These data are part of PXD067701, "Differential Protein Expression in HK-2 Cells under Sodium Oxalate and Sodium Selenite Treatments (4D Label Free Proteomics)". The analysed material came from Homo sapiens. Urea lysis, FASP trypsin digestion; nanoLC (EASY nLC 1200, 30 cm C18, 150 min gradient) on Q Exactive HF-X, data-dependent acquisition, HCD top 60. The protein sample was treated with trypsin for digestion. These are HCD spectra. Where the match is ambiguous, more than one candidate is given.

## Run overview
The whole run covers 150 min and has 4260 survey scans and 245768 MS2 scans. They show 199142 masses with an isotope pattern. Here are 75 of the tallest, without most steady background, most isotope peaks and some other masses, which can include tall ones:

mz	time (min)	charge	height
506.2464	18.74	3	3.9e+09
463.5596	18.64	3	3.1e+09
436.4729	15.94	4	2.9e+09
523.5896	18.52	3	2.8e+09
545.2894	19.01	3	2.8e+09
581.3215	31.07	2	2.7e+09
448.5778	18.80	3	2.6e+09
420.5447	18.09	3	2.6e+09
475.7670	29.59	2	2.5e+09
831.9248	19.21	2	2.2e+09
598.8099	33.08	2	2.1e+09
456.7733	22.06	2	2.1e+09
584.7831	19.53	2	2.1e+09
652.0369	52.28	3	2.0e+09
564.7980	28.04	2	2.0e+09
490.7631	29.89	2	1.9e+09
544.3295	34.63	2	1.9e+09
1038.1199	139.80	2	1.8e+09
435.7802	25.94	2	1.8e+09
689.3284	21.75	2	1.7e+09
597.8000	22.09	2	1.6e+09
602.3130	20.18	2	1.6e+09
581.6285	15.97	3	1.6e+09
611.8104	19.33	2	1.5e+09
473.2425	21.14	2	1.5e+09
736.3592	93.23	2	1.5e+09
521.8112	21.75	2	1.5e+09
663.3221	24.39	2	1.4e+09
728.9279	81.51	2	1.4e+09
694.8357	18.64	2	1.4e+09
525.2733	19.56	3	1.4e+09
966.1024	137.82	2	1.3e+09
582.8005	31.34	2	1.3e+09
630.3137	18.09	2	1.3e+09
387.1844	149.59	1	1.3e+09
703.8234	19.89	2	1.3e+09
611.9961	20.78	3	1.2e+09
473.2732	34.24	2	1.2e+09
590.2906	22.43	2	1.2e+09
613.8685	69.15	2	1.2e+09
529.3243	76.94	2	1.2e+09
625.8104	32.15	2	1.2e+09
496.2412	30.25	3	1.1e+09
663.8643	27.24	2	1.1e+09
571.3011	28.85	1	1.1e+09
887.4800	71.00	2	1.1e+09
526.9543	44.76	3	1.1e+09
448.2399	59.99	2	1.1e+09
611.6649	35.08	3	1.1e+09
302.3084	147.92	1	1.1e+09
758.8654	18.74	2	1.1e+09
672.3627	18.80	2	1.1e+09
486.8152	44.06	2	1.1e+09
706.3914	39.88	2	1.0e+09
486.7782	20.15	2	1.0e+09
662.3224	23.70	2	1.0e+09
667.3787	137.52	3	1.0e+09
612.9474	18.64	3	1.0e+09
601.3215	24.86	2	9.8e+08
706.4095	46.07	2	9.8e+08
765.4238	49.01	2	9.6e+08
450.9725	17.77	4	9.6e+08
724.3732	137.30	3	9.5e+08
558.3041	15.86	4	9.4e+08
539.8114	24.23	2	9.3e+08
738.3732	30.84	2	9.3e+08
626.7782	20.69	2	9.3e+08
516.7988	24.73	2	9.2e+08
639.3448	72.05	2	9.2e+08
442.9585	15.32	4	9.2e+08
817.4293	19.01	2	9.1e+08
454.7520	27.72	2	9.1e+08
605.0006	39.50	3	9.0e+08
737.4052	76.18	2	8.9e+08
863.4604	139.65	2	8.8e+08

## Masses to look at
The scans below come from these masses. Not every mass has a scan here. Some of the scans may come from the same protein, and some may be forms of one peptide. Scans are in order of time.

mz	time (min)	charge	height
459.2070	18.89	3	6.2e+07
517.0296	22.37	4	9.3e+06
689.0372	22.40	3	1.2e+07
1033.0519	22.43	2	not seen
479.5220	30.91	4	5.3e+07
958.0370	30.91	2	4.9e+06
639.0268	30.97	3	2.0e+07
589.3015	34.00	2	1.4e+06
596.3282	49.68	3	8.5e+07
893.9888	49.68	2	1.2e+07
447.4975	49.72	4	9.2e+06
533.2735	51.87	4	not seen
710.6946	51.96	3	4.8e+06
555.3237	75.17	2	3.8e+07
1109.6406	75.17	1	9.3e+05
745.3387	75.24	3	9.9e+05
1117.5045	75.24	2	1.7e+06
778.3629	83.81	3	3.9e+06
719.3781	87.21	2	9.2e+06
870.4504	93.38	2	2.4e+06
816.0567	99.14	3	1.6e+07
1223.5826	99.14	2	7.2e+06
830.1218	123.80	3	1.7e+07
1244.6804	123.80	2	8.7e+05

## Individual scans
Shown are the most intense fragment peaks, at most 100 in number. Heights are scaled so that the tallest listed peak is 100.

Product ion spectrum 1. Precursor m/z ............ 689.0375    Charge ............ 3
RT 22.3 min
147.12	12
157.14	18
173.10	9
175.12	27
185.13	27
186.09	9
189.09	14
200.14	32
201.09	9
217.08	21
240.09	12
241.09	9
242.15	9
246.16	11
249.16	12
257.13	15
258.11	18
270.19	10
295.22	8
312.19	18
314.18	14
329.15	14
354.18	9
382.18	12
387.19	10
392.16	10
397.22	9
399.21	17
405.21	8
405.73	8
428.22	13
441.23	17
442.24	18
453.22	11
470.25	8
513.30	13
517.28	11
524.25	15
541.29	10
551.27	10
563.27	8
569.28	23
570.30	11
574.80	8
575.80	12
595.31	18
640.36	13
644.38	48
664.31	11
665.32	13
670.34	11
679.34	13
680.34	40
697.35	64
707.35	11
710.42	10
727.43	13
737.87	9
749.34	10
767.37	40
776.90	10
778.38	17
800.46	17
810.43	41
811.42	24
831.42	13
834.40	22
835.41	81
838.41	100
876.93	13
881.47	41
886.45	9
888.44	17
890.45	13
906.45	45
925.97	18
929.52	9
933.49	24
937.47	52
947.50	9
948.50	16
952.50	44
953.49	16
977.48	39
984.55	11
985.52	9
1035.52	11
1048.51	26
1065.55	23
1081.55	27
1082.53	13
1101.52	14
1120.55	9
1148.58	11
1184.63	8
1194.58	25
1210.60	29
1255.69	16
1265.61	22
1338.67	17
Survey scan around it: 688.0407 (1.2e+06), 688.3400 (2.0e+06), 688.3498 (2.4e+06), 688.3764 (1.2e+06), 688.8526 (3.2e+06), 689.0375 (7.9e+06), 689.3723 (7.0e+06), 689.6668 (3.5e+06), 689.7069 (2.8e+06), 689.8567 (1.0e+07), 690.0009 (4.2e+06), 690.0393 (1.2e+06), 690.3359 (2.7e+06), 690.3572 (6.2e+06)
Sequences that fit:
* AKLEATLQEEAAIQQEHR: 0.99
Protein: Mitochondrial proton/calcium exchanger protein (LETM1, O95202)
Ion assignments: 175.12 = y(1), 200.14 = b(2), 295.22 = b(3)-H2O, 312.19 = y(2), 405.73 = y(6)^2, 441.23 = y(7)^2, 513.30 = b(5), 551.27 = y(4)-H2O, 569.28 = y(4), 679.34 = y(5)-H2O, 697.35 = y(5), 710.42 = b(7)-NH3, 727.43 = b(7), 776.90 = y(13)^2, 810.43 = y(6), 876.93 = y(15)^2, 881.47 = y(7), 933.49 = y(16)^2, 937.47 = b(17)-NH3^2, 952.50 = y(8), 984.55 = b(9), 1081.55 = y(9), 1184.63 = b(11), 1210.60 = y(10), 1255.69 = b(12), 1338.67 = y(11)
Likely interfering peptide: IAEQVASFQEEK (2+), giving 147.12 = y(1), 185.13 = b(2), 314.18 = b(3), 680.34 = y(5), 767.37 = y(6), 838.41 = y(7), 1194.58 = y(10), 1265.61 = y(11)

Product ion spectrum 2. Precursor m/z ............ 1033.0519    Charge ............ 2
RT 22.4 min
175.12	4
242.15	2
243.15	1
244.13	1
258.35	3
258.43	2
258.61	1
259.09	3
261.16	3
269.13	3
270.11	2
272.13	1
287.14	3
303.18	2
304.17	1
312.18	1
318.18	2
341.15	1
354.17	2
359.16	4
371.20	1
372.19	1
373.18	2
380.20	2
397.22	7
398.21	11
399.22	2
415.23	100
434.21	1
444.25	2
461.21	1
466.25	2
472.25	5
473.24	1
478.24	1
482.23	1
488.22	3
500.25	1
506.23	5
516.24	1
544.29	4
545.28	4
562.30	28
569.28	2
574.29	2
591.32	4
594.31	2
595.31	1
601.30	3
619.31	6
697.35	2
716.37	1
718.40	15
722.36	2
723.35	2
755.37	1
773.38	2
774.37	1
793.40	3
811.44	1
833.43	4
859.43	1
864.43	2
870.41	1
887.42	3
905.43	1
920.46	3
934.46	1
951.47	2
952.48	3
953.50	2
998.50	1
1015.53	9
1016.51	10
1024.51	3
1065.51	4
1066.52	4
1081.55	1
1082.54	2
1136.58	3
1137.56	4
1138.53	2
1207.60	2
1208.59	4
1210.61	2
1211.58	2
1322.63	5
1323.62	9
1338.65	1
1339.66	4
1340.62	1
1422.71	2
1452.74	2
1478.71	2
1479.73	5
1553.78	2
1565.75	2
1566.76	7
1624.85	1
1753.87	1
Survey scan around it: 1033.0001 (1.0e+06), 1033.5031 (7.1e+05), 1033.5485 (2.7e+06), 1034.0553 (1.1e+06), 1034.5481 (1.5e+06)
The same neutral mass as scan 1, in a different charge state and at about the same time. The peaks in common include that scan's y(1), y(2), y(4), y(8), y(9) and y(11).
Sequences that fit:
* AKLEATLQEEAAIQQEHR: 0.90
Protein: Mitochondrial proton/calcium exchanger protein (LETM1, O95202)
Ion assignments: 175.12 = y(1), 312.18 = y(2), 569.28 = y(4), 619.31 = b(12)-H2O^2, 793.40 = y(6)-NH3, 864.43 = y(7)-NH3, 952.48 = y(8), 1024.51 = precursor-NH3^2, 1081.55 = y(9), 1338.65 = y(11), 1624.85 = b(15), 1753.87 = b(16)

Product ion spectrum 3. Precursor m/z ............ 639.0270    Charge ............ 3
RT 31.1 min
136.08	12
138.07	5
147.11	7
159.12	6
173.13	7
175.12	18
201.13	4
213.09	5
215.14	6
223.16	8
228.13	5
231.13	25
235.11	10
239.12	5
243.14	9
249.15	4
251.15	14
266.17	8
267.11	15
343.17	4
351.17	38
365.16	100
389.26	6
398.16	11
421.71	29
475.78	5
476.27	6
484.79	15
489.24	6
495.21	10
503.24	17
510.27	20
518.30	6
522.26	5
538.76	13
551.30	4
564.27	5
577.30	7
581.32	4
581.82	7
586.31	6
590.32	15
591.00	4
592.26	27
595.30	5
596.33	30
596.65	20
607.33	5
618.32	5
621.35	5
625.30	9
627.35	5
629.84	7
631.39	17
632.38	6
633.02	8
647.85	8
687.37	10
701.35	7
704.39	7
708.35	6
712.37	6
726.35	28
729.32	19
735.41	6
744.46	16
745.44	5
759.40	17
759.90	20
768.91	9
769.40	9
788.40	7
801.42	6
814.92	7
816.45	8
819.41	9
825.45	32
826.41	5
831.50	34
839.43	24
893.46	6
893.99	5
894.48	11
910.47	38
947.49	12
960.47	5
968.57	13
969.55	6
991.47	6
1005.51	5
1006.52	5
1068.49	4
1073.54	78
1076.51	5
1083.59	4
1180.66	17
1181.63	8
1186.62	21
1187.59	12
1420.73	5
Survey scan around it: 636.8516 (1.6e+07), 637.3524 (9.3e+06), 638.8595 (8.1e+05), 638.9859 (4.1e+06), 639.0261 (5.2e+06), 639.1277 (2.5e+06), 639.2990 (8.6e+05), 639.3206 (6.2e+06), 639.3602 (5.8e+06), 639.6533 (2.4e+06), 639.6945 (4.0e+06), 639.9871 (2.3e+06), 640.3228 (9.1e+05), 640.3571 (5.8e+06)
Sequences that fit:
* KHLEINPDHSIIETLR: 0.99
Protein: Heat shock protein HSP 90-alpha (HSP90AA1, P07900)
Ion assignments: 175.12 = y(1), 266.17 = b(2), 389.26 = y(3), 475.78 = y(8)-H2O^2, 476.27 = y(8)-NH3^2, 484.79 = y(8)^2, 518.30 = y(4), 577.30 = b(10)-H2O^2, 581.82 = y(10)-H2O^2, 586.31 = b(10)^2, 596.33 = y(15)^3, 631.39 = y(5), 633.02 = precursor-H2O^3, 647.85 = y(11)^2, 704.39 = y(12)^2, 735.41 = b(6), 744.46 = y(6), 759.90 = y(13)-H2O^2, 768.91 = y(13)^2, 816.45 = y(14)-H2O^2, 825.45 = y(14)^2, 831.50 = y(7), 893.99 = y(15)^2, 947.49 = b(8), 968.57 = y(8), 1083.59 = y(9), 1180.66 = y(10)
Likely interfering peptide: HEMPPHIYAITDTAYR (3+), giving 267.11 = b(2), 398.16 = b(3), 510.27 = y(4), 592.26 = b(5), 625.30 = y(5), 726.35 = y(6), 729.32 = b(6), 839.43 = y(7), 910.47 = y(8), 1073.54 = y(9), 1186.62 = y(10), 1420.73 = y(12)

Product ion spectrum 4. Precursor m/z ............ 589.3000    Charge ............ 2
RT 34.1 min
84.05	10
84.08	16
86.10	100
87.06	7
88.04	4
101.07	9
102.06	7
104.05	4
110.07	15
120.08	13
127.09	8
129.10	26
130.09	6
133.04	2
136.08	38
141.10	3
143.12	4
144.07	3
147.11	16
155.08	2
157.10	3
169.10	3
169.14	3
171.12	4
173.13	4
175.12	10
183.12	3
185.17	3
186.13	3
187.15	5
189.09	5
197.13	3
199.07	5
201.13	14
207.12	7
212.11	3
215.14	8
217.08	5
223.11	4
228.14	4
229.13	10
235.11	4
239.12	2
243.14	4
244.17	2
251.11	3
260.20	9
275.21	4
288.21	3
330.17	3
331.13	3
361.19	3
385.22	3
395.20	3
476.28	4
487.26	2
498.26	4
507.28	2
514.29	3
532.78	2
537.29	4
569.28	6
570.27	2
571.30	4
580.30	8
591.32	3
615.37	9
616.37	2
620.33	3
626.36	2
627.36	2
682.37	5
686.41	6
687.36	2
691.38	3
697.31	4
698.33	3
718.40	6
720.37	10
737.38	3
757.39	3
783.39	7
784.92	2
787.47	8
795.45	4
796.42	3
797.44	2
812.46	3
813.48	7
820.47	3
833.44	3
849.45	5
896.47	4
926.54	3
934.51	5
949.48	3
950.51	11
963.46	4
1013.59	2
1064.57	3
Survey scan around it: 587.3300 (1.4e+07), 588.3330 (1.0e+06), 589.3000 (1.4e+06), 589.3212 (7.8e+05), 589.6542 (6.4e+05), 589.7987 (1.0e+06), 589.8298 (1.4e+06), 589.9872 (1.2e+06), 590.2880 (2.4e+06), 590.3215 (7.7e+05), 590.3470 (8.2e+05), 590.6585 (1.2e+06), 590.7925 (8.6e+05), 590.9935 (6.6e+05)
Sequences that fit:
* QDTIEEMALK: 0.65
Protein: Mitochondrial proton/calcium exchanger protein (LETM1, O95202), if the peptide is right
Ion assignments: 84.05 = Imm-E-H2O, 84.08 = Imm-K-NH3, 86.10 = Imm-L/I, 88.04 = Imm-D, 101.07 = a(1), 102.06 = Imm-E, 104.05 = Imm-M, 129.10 = y(1)-H2O, 130.09 = y(1)-NH3, 147.11 = y(1), 260.20 = y(2), 330.17 = internal DTI, 580.30 = precursor-H2O^2, 591.32 = y(5), 720.37 = y(6), 833.44 = y(7), 934.51 = y(8)

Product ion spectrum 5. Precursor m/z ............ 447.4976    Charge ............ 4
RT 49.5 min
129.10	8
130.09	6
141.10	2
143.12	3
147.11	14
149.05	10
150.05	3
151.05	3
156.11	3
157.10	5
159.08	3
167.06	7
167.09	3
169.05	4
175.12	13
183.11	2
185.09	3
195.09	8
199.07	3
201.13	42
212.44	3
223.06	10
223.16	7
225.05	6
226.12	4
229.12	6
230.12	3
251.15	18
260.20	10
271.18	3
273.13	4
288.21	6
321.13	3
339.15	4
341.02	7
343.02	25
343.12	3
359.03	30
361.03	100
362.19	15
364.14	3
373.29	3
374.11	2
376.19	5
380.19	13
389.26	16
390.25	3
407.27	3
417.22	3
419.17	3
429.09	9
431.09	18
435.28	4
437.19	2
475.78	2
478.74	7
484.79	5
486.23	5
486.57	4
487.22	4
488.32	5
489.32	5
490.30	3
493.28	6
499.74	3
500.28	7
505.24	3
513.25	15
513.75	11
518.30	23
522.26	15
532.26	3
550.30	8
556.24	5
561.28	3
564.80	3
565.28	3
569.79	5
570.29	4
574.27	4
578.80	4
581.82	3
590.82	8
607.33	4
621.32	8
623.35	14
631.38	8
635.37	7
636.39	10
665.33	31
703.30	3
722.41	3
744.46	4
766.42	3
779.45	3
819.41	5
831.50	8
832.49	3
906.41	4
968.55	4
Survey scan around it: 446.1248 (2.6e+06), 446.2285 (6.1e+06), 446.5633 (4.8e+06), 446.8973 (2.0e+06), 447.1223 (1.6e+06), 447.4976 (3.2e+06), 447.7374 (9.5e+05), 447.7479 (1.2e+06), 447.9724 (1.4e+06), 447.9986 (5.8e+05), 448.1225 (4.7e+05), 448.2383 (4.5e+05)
Compared with scan 3, the neutral mass is about 128.10 Da lighter. Shared peaks include that scan's y(1), y(3), y(4), y(5), y(6), y(7) and y(8)^2. Shifted by that mass, divided by the ion's charge: that scan's b(6) to 607.33 (b(5) here), b(8) to 819.41 (b(7) here), b(10)^2 to 522.26 (b(9)^2 here).
Sequences that fit:
* HLEINPDHSIIETLR: 0.99
Protein: Heat shock protein HSP 90-alpha (HSP90AA1, P07900)
Ion assignments: 175.12 = y(1), 223.16 = a(2), 251.15 = b(2), 271.18 = y(2)-NH3, 288.21 = y(2), 362.19 = b(3)-H2O, 380.19 = b(3), 389.26 = y(3), 475.78 = y(8)-H2O^2, 478.74 = b(8)^2, 484.79 = y(8)^2, 493.28 = b(4), 500.28 = y(4)-H2O, 513.25 = b(9)-H2O^2, 513.75 = b(9)-NH3^2, 518.30 = y(4), 522.26 = b(9)^2, 569.79 = b(10)-H2O^2, 570.29 = b(10)-NH3^2, 578.80 = b(10)^2, 581.82 = y(10)-H2O^2, 590.82 = y(10)^2, 607.33 = b(5), 631.38 = y(5), 744.46 = y(6), 819.41 = b(7), 831.50 = y(7), 968.55 = y(8)

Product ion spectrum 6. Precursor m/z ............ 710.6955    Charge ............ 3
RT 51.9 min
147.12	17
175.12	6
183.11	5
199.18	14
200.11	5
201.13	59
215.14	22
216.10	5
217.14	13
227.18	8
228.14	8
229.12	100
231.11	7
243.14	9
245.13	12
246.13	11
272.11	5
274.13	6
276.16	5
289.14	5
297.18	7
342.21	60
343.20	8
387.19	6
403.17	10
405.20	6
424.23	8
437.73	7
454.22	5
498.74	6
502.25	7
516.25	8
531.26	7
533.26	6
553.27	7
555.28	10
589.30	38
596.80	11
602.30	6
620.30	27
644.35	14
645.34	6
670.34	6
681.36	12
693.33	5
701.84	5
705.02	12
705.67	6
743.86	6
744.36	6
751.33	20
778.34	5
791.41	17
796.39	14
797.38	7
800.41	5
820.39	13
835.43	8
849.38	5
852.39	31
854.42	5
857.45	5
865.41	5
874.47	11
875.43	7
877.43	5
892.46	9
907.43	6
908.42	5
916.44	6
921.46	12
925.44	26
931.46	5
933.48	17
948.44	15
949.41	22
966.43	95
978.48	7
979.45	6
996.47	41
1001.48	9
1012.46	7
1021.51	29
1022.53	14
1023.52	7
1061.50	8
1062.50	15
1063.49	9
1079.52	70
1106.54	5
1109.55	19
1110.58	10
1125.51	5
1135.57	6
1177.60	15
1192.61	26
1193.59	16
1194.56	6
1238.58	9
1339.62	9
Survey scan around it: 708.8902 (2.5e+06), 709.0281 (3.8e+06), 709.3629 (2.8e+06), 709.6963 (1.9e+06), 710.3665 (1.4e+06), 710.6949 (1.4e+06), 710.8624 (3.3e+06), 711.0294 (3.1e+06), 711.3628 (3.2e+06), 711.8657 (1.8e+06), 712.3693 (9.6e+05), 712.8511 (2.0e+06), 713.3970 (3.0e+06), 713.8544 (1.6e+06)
Sequences that fit:
* KC(+57.02)LELFTELAEDKENYK: 0.99
Protein: Heat shock protein HSP 90-alpha (HSP90AA1, P07900)
Ion assignments: 147.12 = y(1), 272.11 = b(2)-NH3, 289.14 = b(2), 403.17 = internal C(+57.02)LE, 424.23 = y(3), 437.73 = b(7)-H2O^2, 454.22 = y(7)-H2O^2, 498.74 = y(8)^2, 502.25 = b(8)-H2O^2, 516.25 = internal C(+57.02)LEL, 531.26 = b(4), 553.27 = y(4), 555.28 = y(9)^2, 644.35 = b(5), 670.34 = y(11)^2, 681.36 = y(5), 705.02 = precursor-NH3^3, 743.86 = y(12)^2, 744.36 = y(12)^2+i, 791.41 = b(6), 796.39 = y(6), 800.41 = y(13)^2, 874.47 = b(7)-H2O, 875.43 = b(7)-NH3, 892.46 = b(7), 907.43 = y(7)-H2O, 908.42 = y(7)-NH3, 921.46 = y(15)^2, 925.44 = y(7), 978.48 = y(8)-H2O, 979.45 = y(8)-NH3, 996.47 = y(8), 1001.48 = y(16)^2, 1021.51 = b(8), 1109.55 = y(9), 1238.58 = y(10), 1339.62 = y(11)
Likely interfering peptide: DLLLNTMSQEEK (2+), giving 229.12 = b(2), 342.21 = b(3), 405.20 = y(3), 533.26 = y(4), 620.30 = y(5), 751.33 = y(6), 852.39 = y(7), 1079.52 = y(9)

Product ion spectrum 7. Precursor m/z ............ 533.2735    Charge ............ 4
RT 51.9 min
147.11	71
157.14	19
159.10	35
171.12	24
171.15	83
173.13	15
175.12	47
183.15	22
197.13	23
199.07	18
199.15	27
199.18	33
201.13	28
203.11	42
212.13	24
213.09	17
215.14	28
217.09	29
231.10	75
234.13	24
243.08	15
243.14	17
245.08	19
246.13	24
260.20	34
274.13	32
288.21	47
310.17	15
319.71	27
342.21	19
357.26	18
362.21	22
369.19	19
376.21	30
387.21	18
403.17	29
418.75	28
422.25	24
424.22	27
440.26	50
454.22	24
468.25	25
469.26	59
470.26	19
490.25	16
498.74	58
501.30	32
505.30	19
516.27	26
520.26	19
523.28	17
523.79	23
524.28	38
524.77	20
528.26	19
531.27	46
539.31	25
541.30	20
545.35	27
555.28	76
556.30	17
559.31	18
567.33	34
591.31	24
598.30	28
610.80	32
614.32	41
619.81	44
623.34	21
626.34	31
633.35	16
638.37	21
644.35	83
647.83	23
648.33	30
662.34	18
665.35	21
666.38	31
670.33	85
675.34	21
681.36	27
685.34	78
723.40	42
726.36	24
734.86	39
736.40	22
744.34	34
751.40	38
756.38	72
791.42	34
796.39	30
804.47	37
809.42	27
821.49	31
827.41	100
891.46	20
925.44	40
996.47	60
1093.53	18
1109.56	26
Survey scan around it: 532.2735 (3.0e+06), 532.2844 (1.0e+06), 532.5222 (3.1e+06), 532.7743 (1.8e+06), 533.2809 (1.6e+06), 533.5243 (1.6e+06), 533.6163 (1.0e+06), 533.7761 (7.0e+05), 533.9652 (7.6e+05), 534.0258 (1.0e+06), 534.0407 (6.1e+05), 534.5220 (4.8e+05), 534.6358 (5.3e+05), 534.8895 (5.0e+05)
Same neutral mass as scan 6, at another charge and at about the same time. The peaks in common include that scan's y(5), y(6), y(7), y(8), y(8)^2, y(9), y(9)^2 and y(11)^2.
Sequences that fit:
* KC(+57.02)LELFTELAEDKENYK: 0.99
Protein: Heat shock protein HSP 90-alpha (HSP90AA1, P07900)
Ion assignments: 147.11 = y(1), 310.17 = y(2), 387.21 = b(6)-H2O^2, 403.17 = internal C(+57.02)LE, 424.22 = y(3), 454.22 = y(7)-H2O^2, 498.74 = y(8)^2, 531.27 = b(4), 555.28 = y(9)^2, 610.80 = y(10)-H2O^2, 619.81 = y(10)^2, 626.34 = b(5)-H2O, 644.35 = b(5), 670.33 = y(11)^2, 681.36 = y(5), 734.86 = y(12)-H2O^2, 791.42 = b(6), 796.39 = y(6), 925.44 = y(7), 996.47 = y(8), 1109.56 = y(9)

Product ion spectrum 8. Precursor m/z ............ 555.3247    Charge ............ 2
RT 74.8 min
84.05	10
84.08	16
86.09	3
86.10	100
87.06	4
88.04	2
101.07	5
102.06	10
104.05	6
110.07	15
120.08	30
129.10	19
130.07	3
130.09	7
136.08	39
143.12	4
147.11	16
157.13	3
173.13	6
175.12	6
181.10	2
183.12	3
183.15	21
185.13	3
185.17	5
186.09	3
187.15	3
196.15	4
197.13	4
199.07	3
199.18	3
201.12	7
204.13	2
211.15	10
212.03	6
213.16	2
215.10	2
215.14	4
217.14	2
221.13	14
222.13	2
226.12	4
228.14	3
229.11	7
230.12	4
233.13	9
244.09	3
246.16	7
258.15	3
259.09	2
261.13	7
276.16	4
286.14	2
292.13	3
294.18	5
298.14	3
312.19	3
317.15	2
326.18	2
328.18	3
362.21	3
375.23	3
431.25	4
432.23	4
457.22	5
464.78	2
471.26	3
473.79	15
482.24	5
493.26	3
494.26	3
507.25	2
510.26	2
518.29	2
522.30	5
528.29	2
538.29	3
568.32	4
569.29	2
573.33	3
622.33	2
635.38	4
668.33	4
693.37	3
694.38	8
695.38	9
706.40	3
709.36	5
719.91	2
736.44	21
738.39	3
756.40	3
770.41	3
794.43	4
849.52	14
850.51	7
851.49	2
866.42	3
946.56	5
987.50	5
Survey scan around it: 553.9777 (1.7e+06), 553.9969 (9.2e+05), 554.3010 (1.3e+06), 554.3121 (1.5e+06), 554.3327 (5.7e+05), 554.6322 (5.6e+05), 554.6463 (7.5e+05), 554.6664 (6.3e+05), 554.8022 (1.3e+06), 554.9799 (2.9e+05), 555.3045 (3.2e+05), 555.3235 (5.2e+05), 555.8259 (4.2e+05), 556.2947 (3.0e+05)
Sequences that fit:
* YPITLFVEK: 0.99
Protein: Heat shock protein HSP 90-alpha (HSP90AA1, P07900) (or a close relative)
Ion assignments: 84.05 = Imm-E-H2O, 84.08 = Imm-K-NH3, 86.10 = Imm-L/I, 102.06 = Imm-E, 120.08 = Imm-F, 129.10 = y(1)-H2O, 130.09 = y(1)-NH3, 136.08 = Imm-Y, 147.11 = y(1), 183.15 = internal PI-CO, 187.15 = internal IT-CO, 197.13 = internal IT-H2O, 211.15 = internal PI, 215.14 = internal IT, 233.13 = a(2), 258.15 = y(2)-H2O, 261.13 = b(2), 276.16 = y(2), 294.18 = internal PIT-H2O, 312.19 = internal PIT, 362.21 = internal TLF, 375.23 = y(3), 464.78 = y(8)-H2O^2, 473.79 = y(8)^2, 522.30 = y(4), 635.38 = y(5), 736.44 = y(6), 849.52 = y(7), 946.56 = y(8)

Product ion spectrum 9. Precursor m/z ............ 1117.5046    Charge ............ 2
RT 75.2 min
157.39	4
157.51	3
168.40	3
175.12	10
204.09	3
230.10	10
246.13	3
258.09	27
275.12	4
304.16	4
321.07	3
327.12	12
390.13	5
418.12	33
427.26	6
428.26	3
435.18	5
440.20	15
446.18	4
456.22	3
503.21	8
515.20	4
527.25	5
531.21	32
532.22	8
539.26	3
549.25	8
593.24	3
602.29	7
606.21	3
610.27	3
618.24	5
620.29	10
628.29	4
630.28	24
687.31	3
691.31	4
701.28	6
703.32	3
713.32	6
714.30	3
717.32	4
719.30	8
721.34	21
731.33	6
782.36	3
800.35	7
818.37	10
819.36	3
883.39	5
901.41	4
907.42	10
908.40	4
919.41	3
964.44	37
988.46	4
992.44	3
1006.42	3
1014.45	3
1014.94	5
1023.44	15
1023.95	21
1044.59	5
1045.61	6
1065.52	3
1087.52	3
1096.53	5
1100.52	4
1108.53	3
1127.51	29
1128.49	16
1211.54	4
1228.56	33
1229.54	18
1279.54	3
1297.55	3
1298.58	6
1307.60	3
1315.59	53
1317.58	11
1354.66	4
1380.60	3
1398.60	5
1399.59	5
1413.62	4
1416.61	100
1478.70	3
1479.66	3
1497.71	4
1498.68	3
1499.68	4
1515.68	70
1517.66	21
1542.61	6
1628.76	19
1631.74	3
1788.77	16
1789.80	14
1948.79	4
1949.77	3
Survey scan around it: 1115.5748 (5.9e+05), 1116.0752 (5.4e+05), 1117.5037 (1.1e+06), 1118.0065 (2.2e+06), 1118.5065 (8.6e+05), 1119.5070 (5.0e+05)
Sequences that fit:
* TSPC(+57.02)C(+57.02)IVTSTYGWTANMER: 0.99
Protein: Heat shock protein HSP 90-alpha (HSP90AA1, P07900)
Ion assignments: 175.12 = y(1), 230.10 = internal PC(+57.02)-CO, 258.09 = internal PC(+57.02), 304.16 = y(2), 321.07 = internal C(+57.02)C(+57.02), 418.12 = internal PC(+57.02)C(+57.02), 446.18 = b(4), 531.21 = internal PC(+57.02)C(+57.02)I, 532.22 = y(4)-NH3, 549.25 = y(4), 602.29 = y(5)-H2O, 606.21 = b(5), 620.29 = y(5), 630.28 = internal PC(+57.02)C(+57.02)IV, 701.28 = b(6)-H2O, 703.32 = y(6)-H2O, 719.30 = b(6), 721.34 = y(6), 731.33 = internal PC(+57.02)C(+57.02)IVT, 800.35 = b(7)-H2O, 818.37 = b(7), 901.41 = b(8)-H2O, 907.42 = y(7), 919.41 = b(8), 964.44 = y(8), 1006.42 = b(9), 1014.45 = y(17)-H2O^2, 1014.94 = y(17)-NH3^2, 1023.44 = y(17)^2, 1023.95 = y(17)^2+i, 1127.51 = y(9), 1211.54 = y(10)-NH3, 1228.56 = y(10), 1297.55 = y(11)-H2O, 1298.58 = y(11)-NH3, 1315.59 = y(11), 1398.60 = y(12)-H2O, 1399.59 = y(12)-NH3, 1416.61 = y(12), 1497.71 = y(13)-H2O, 1498.68 = y(13)-NH3, 1499.68 = y(13)-NH3+i, 1515.68 = y(13), 1628.76 = y(14), 1788.77 = y(15)

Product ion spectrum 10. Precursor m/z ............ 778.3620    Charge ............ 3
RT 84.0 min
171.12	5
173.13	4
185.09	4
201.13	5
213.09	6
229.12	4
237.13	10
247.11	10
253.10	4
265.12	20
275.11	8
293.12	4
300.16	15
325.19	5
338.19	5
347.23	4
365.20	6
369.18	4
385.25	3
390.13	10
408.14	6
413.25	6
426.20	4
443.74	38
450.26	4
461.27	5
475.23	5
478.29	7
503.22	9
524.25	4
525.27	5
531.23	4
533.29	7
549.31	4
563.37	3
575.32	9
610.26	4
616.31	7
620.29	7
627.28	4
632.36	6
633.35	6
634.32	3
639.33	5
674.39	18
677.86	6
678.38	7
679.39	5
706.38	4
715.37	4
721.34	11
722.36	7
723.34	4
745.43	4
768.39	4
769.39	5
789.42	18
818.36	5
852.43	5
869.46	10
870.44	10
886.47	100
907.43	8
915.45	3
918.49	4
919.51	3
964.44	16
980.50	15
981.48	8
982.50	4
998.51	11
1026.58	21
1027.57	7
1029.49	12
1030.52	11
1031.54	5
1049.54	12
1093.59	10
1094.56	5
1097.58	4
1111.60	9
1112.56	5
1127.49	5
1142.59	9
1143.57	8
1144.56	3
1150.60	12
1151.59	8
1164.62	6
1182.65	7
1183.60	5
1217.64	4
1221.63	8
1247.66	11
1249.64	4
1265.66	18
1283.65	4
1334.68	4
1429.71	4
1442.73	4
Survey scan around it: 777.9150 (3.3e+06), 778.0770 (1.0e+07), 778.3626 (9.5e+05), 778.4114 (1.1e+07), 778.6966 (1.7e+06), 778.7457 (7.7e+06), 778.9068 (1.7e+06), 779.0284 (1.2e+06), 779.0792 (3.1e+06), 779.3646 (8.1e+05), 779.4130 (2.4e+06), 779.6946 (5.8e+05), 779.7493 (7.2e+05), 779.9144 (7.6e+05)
Relative to scan 9, the neutral mass is about 99.07 Da heavier. Recurring here: that scan's y(5), y(6), y(8) and y(9). Shifted by that mass: scan 9's b(6) to 818.36 (b(7) here).
Sequences that fit:
* VTSPC(+57.02)C(+57.02)IVTSTYGWTANMER: 0.75
Protein: Heat shock protein HSP 90-alpha (HSP90AA1, P07900), if the peptide is right
Ion assignments: 173.13 = a(2), 201.13 = b(2), 620.29 = y(5), 721.34 = y(6), 818.36 = b(7), 964.44 = y(8), 1127.49 = y(9)

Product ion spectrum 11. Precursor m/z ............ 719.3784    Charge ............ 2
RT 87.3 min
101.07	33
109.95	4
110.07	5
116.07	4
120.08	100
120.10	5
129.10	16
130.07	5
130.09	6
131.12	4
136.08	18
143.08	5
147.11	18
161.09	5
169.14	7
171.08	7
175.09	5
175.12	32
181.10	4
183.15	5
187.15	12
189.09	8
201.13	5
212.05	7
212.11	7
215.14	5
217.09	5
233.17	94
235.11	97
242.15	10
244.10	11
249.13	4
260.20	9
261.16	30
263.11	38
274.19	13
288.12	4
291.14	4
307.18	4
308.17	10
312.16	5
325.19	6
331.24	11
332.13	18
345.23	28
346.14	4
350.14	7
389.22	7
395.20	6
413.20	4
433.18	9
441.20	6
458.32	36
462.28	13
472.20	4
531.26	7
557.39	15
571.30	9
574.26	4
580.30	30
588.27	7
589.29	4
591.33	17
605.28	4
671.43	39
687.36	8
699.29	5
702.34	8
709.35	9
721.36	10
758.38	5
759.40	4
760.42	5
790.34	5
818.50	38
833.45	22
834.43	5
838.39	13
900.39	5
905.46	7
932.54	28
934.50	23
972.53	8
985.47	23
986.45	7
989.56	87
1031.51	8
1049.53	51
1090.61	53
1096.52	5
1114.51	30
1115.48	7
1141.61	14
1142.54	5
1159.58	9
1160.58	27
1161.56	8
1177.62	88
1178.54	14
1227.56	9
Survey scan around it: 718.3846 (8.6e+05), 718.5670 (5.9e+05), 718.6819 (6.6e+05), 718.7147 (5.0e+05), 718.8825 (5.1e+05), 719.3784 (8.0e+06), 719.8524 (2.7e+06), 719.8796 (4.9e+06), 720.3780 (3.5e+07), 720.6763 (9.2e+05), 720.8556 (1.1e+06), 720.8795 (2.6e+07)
Sequences that fit:
* FLQDTIEEMALK: 0.99
Protein: Mitochondrial proton/calcium exchanger protein (LETM1, O95202)
Ion assignments: 101.07 = Imm-Q, 120.08 = Imm-F, 129.10 = y(1)-H2O, 130.09 = y(1)-NH3, 147.11 = y(1), 233.17 = a(2), 260.20 = y(2), 261.16 = b(2), 331.24 = y(3), 389.22 = b(3), 462.28 = y(4), 580.30 = y(10)-H2O^2, 588.27 = b(5)-NH3, 591.33 = y(5), 833.45 = y(7), 934.50 = y(8), 1031.51 = y(9)-H2O, 1049.53 = y(9), 1159.58 = y(10)-H2O, 1178.54 = b(10)

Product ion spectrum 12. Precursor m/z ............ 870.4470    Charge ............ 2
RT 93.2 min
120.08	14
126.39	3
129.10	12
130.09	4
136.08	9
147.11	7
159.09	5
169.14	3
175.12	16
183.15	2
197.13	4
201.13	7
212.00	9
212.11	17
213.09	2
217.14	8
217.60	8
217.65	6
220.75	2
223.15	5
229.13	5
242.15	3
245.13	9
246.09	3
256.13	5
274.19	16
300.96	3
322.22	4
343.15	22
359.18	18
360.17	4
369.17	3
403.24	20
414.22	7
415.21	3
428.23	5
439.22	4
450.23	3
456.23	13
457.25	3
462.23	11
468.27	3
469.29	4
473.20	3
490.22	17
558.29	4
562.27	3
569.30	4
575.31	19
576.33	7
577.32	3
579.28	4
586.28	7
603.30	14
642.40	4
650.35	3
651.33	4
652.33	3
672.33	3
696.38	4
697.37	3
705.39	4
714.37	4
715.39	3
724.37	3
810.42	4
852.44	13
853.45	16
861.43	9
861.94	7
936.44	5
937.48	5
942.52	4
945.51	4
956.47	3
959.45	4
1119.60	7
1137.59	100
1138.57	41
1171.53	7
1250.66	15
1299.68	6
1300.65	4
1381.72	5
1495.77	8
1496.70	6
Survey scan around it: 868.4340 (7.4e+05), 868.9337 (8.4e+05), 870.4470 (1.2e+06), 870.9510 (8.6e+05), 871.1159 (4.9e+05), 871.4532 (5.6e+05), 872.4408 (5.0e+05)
Sequences that fit:
* FPNMLPSTFETQSLK: 0.99
Protein: Mitochondrial proton/calcium exchanger protein (LETM1, O95202)
Ion assignments: 120.08 = Imm-F, 129.10 = y(1)-H2O, 130.09 = y(1)-NH3, 147.11 = y(1), 217.14 = a(2), 245.13 = b(2), 343.15 = internal PNM, 359.18 = b(3), 456.23 = internal PNML, 462.23 = a(4), 490.22 = b(4), 569.30 = y(10)^2, 575.31 = a(5), 576.33 = y(5), 586.28 = b(5)-NH3, 603.30 = b(5), 705.39 = y(6), 852.44 = y(7), 861.43 = precursor-H2O^2, 861.94 = precursor-NH3^2, 1119.60 = y(10)-H2O, 1137.59 = y(10), 1250.66 = y(11), 1381.72 = y(12), 1495.77 = y(13)

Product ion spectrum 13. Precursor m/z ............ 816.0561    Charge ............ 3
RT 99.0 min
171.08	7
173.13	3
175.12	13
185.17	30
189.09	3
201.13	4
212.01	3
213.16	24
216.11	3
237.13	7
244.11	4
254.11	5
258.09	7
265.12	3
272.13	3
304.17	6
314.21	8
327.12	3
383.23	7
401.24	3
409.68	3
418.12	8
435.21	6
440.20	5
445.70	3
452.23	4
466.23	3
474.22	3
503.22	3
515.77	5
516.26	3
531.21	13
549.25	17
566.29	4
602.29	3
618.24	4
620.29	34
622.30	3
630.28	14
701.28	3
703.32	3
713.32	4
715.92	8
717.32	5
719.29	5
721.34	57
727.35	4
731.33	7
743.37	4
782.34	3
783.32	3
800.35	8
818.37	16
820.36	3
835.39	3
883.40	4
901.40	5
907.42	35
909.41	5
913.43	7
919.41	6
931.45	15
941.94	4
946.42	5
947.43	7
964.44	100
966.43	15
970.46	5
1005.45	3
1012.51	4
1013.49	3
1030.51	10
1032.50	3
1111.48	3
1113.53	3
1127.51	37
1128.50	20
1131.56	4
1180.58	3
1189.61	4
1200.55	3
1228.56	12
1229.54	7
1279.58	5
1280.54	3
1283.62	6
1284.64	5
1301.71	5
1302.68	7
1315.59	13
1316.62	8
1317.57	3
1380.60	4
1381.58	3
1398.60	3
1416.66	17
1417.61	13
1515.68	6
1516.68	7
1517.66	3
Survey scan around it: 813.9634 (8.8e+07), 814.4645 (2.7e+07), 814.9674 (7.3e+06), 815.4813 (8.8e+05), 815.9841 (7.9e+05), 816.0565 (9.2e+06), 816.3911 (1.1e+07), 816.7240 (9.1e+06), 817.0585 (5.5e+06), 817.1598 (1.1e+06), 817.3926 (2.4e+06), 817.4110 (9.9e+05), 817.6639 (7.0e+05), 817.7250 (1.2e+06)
Against scan 9, this peptide measures about 212.15 Da heavier. The peaks in common include scan 9's y(5), y(6), y(7), y(8), y(9), y(10), y(11) and y(13). Shifted by that mass: that scan's b(5) to 818.37 (b(7) here), b(6) to 931.45 (b(8) here), b(7) to 1030.51 (b(9) here), b(8) to 1131.56 (b(10) here).
Sequences that fit:
* LVTSPC(+57.02)C(+57.02)IVTSTYGWTANMER: 0.99
Protein: Heat shock protein HSP 90-alpha (HSP90AA1, P07900)
Ion assignments: 171.08 = internal TS-H2O, 173.13 = internal VT-CO, 175.12 = y(1), 185.17 = a(2), 189.09 = internal TS, 201.13 = internal VT, 213.16 = b(2), 216.11 = internal GW-CO, 237.13 = internal TY-CO, 244.11 = internal GW, 258.09 = internal PC(+57.02), 265.12 = internal TY, 304.17 = y(2), 314.21 = b(3), 383.23 = b(4)-H2O, 401.24 = b(4), 435.21 = y(3), 445.70 = y(7)-NH3^2, 531.21 = internal PC(+57.02)C(+57.02)I, 549.25 = y(4), 602.29 = y(5)-H2O, 620.29 = y(5), 630.28 = internal PC(+57.02)C(+57.02)IV, 703.32 = y(6)-H2O, 721.34 = y(6), 731.33 = internal PC(+57.02)C(+57.02)IVT, 800.35 = b(7)-H2O, 818.37 = b(7), 907.42 = y(7), 913.43 = b(8)-H2O, 931.45 = b(8), 946.42 = y(8)-H2O, 947.43 = y(8)-NH3, 964.44 = y(8), 966.43 = y(16)-NH3^2, 1012.51 = b(9)-H2O, 1030.51 = b(9), 1127.51 = y(9), 1131.56 = b(10), 1228.56 = y(10), 1315.59 = y(11), 1416.66 = y(12), 1515.68 = y(13), 1516.68 = y(13)+i

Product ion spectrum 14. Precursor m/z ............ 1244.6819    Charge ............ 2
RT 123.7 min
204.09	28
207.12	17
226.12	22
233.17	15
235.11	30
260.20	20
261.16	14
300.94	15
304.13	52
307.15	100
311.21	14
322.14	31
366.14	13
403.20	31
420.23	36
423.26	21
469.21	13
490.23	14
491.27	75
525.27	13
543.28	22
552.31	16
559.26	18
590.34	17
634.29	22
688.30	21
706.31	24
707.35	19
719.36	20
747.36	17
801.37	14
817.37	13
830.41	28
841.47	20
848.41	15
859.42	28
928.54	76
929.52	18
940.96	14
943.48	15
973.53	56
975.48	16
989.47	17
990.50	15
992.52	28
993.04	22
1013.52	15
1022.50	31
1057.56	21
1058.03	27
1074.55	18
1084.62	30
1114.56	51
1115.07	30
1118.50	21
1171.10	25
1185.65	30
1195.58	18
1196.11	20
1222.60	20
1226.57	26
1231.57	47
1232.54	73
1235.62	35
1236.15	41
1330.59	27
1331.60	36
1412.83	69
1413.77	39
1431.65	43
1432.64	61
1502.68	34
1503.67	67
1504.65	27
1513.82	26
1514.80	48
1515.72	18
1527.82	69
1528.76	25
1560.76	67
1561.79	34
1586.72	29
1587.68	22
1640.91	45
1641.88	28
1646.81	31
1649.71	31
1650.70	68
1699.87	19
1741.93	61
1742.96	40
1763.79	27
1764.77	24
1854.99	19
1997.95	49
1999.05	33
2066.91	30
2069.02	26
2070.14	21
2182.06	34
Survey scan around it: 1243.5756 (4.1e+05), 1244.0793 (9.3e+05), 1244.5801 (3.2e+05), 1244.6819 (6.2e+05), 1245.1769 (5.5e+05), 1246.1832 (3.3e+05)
Sequences that fit:
* LFEDELTLDNLTRPQLVALC(+57.02)K: 0.99
Protein: Mitochondrial proton/calcium exchanger protein (LETM1, O95202)
Ion assignments: 233.17 = a(2), 261.16 = b(2), 307.15 = y(2), 403.20 = y(3)-NH3, 420.23 = y(3), 491.27 = y(4), 590.34 = y(5), 634.29 = b(5), 747.36 = b(6), 830.41 = b(7)-H2O, 848.41 = b(7), 928.54 = y(8), 943.48 = b(8)-H2O, 1084.62 = y(9), 1185.65 = y(10), 1236.15 = precursor-NH3^2, 1412.83 = y(12), 1527.82 = y(13), 1560.76 = b(13), 1640.91 = y(14), 1741.93 = y(15)

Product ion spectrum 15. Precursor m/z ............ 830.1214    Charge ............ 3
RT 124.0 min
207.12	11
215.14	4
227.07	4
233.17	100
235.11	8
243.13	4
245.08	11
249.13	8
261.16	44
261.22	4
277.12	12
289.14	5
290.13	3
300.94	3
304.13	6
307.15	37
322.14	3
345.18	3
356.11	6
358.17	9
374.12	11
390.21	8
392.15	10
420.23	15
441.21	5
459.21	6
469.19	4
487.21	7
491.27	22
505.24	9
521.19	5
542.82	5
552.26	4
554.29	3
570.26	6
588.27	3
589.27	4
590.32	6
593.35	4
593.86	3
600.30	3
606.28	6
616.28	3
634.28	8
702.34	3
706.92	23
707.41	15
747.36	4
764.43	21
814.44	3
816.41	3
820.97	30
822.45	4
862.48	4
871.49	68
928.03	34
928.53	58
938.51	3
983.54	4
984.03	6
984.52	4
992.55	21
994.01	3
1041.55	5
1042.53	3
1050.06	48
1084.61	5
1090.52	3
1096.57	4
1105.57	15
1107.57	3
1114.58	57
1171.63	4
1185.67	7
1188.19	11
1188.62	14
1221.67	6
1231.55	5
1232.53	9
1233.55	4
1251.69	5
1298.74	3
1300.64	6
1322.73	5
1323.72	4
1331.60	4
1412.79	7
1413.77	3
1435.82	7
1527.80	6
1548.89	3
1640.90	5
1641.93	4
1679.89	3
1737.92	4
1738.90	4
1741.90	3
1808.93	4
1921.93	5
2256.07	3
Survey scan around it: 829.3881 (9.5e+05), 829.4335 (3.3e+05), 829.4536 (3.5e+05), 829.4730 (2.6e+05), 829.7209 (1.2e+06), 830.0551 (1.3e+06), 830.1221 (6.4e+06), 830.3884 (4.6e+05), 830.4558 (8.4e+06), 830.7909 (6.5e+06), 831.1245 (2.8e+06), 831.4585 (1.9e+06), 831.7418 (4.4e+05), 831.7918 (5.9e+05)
The same neutral mass as scan 14, in a different charge state and at about the same time. Recurring here: that scan's y(3), y(4), y(5), y(8), y(9), y(10), y(13) and y(14).
Sequences that fit:
* LFEDELTLDNLTRPQLVALC(+57.02)K: 0.99
Protein: Mitochondrial proton/calcium exchanger protein (LETM1, O95202)
Ion assignments: 215.14 = internal LT, 227.07 = internal ED-H2O, 233.17 = a(2), 243.13 = internal EL, 245.08 = internal ED, 249.13 = internal FE-CO, 261.16 = b(2), 277.12 = internal FE, 289.14 = y(2)-H2O, 307.15 = y(2), 356.11 = internal EDE-H2O, 374.12 = internal EDE, 390.21 = b(3), 392.15 = internal FED, 420.23 = y(3), 459.21 = internal DELT, 487.21 = b(4)-H2O, 491.27 = y(4), 521.19 = internal FEDE, 542.82 = y(9)^2, 590.32 = y(5), 593.35 = y(10)^2, 606.28 = a(5), 616.28 = b(5)-H2O, 634.28 = b(5), 706.92 = y(12)^2, 747.36 = b(6), 764.43 = y(13)^2, 814.44 = y(7)-NH3, 820.97 = y(14)^2, 862.48 = y(15)-H2O^2, 871.49 = y(15)^2, 928.03 = y(16)^2, 928.53 = y(8), 983.54 = y(17)-H2O^2, 984.03 = y(17)-NH3^2, 992.55 = y(17)^2, 1041.55 = y(18)-NH3^2, 1050.06 = y(18)^2, 1084.61 = y(9), 1105.57 = y(19)-H2O^2, 1114.58 = y(19)^2, 1171.63 = b(20)^2, 1185.67 = y(10), 1298.74 = y(11), 1412.79 = y(12), 1527.80 = y(13), 1640.90 = y(14)

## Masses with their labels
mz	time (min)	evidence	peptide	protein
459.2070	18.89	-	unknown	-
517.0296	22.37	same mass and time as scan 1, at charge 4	AKLEATLQEEAAIQQEHR	LETM1
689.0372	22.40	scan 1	AKLEATLQEEAAIQQEHR	LETM1
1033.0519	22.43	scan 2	AKLEATLQEEAAIQQEHR	LETM1
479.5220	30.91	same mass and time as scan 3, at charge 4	KHLEINPDHSIIETLR	HSP90AA1
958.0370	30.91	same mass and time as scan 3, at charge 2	KHLEINPDHSIIETLR	HSP90AA1
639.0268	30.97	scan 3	KHLEINPDHSIIETLR	HSP90AA1
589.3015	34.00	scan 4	QDTIEEMALK (uncertain)	LETM1, if the peptide is right
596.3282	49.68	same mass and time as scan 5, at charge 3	HLEINPDHSIIETLR	HSP90AA1
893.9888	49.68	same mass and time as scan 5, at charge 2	HLEINPDHSIIETLR	HSP90AA1
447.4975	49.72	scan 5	HLEINPDHSIIETLR	HSP90AA1
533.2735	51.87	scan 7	KC(+57.02)LELFTELAEDKENYK	HSP90AA1
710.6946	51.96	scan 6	KC(+57.02)LELFTELAEDKENYK	HSP90AA1
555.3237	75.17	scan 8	YPITLFVEK	HSP90AA1 (or a close relative)
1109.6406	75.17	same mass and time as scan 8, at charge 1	YPITLFVEK	HSP90AA1 (or a close relative)
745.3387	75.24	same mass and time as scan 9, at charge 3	TSPC(+57.02)C(+57.02)IVTSTYGWTANMER	HSP90AA1
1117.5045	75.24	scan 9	TSPC(+57.02)C(+57.02)IVTSTYGWTANMER	HSP90AA1
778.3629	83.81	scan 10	VTSPC(+57.02)C(+57.02)IVTSTYGWTANMER (uncertain)	HSP90AA1, if the peptide is right
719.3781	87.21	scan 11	FLQDTIEEMALK	LETM1
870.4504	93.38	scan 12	FPNMLPSTFETQSLK	LETM1
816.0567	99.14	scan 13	LVTSPC(+57.02)C(+57.02)IVTSTYGWTANMER	HSP90AA1
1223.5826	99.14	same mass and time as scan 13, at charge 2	LVTSPC(+57.02)C(+57.02)IVTSTYGWTANMER	HSP90AA1
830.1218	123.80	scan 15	LFEDELTLDNLTRPQLVALC(+57.02)K	LETM1
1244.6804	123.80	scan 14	LFEDELTLDNLTRPQLVALC(+57.02)K	LETM1

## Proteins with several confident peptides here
- Scans 1, 2, 11, 12, 14 and 15: 4 peptides of Mitochondrial proton/calcium exchanger protein (LETM1, O95202). These scans cover residues 232-246, 263-274, 311-331 and 464-481 of its 739 residues. Scan 4 may belong here too.
- Scans 3, 5, 6, 7, 8, 9 and 13: 6 peptides of Heat shock protein HSP 90-alpha (HSP90AA1, P07900). These scans cover residues 216-224, 419-435, 592-612 and 632-647 of its 732 residues. 1 of the peptides could also come from a close relative. Scan 10 may belong here too.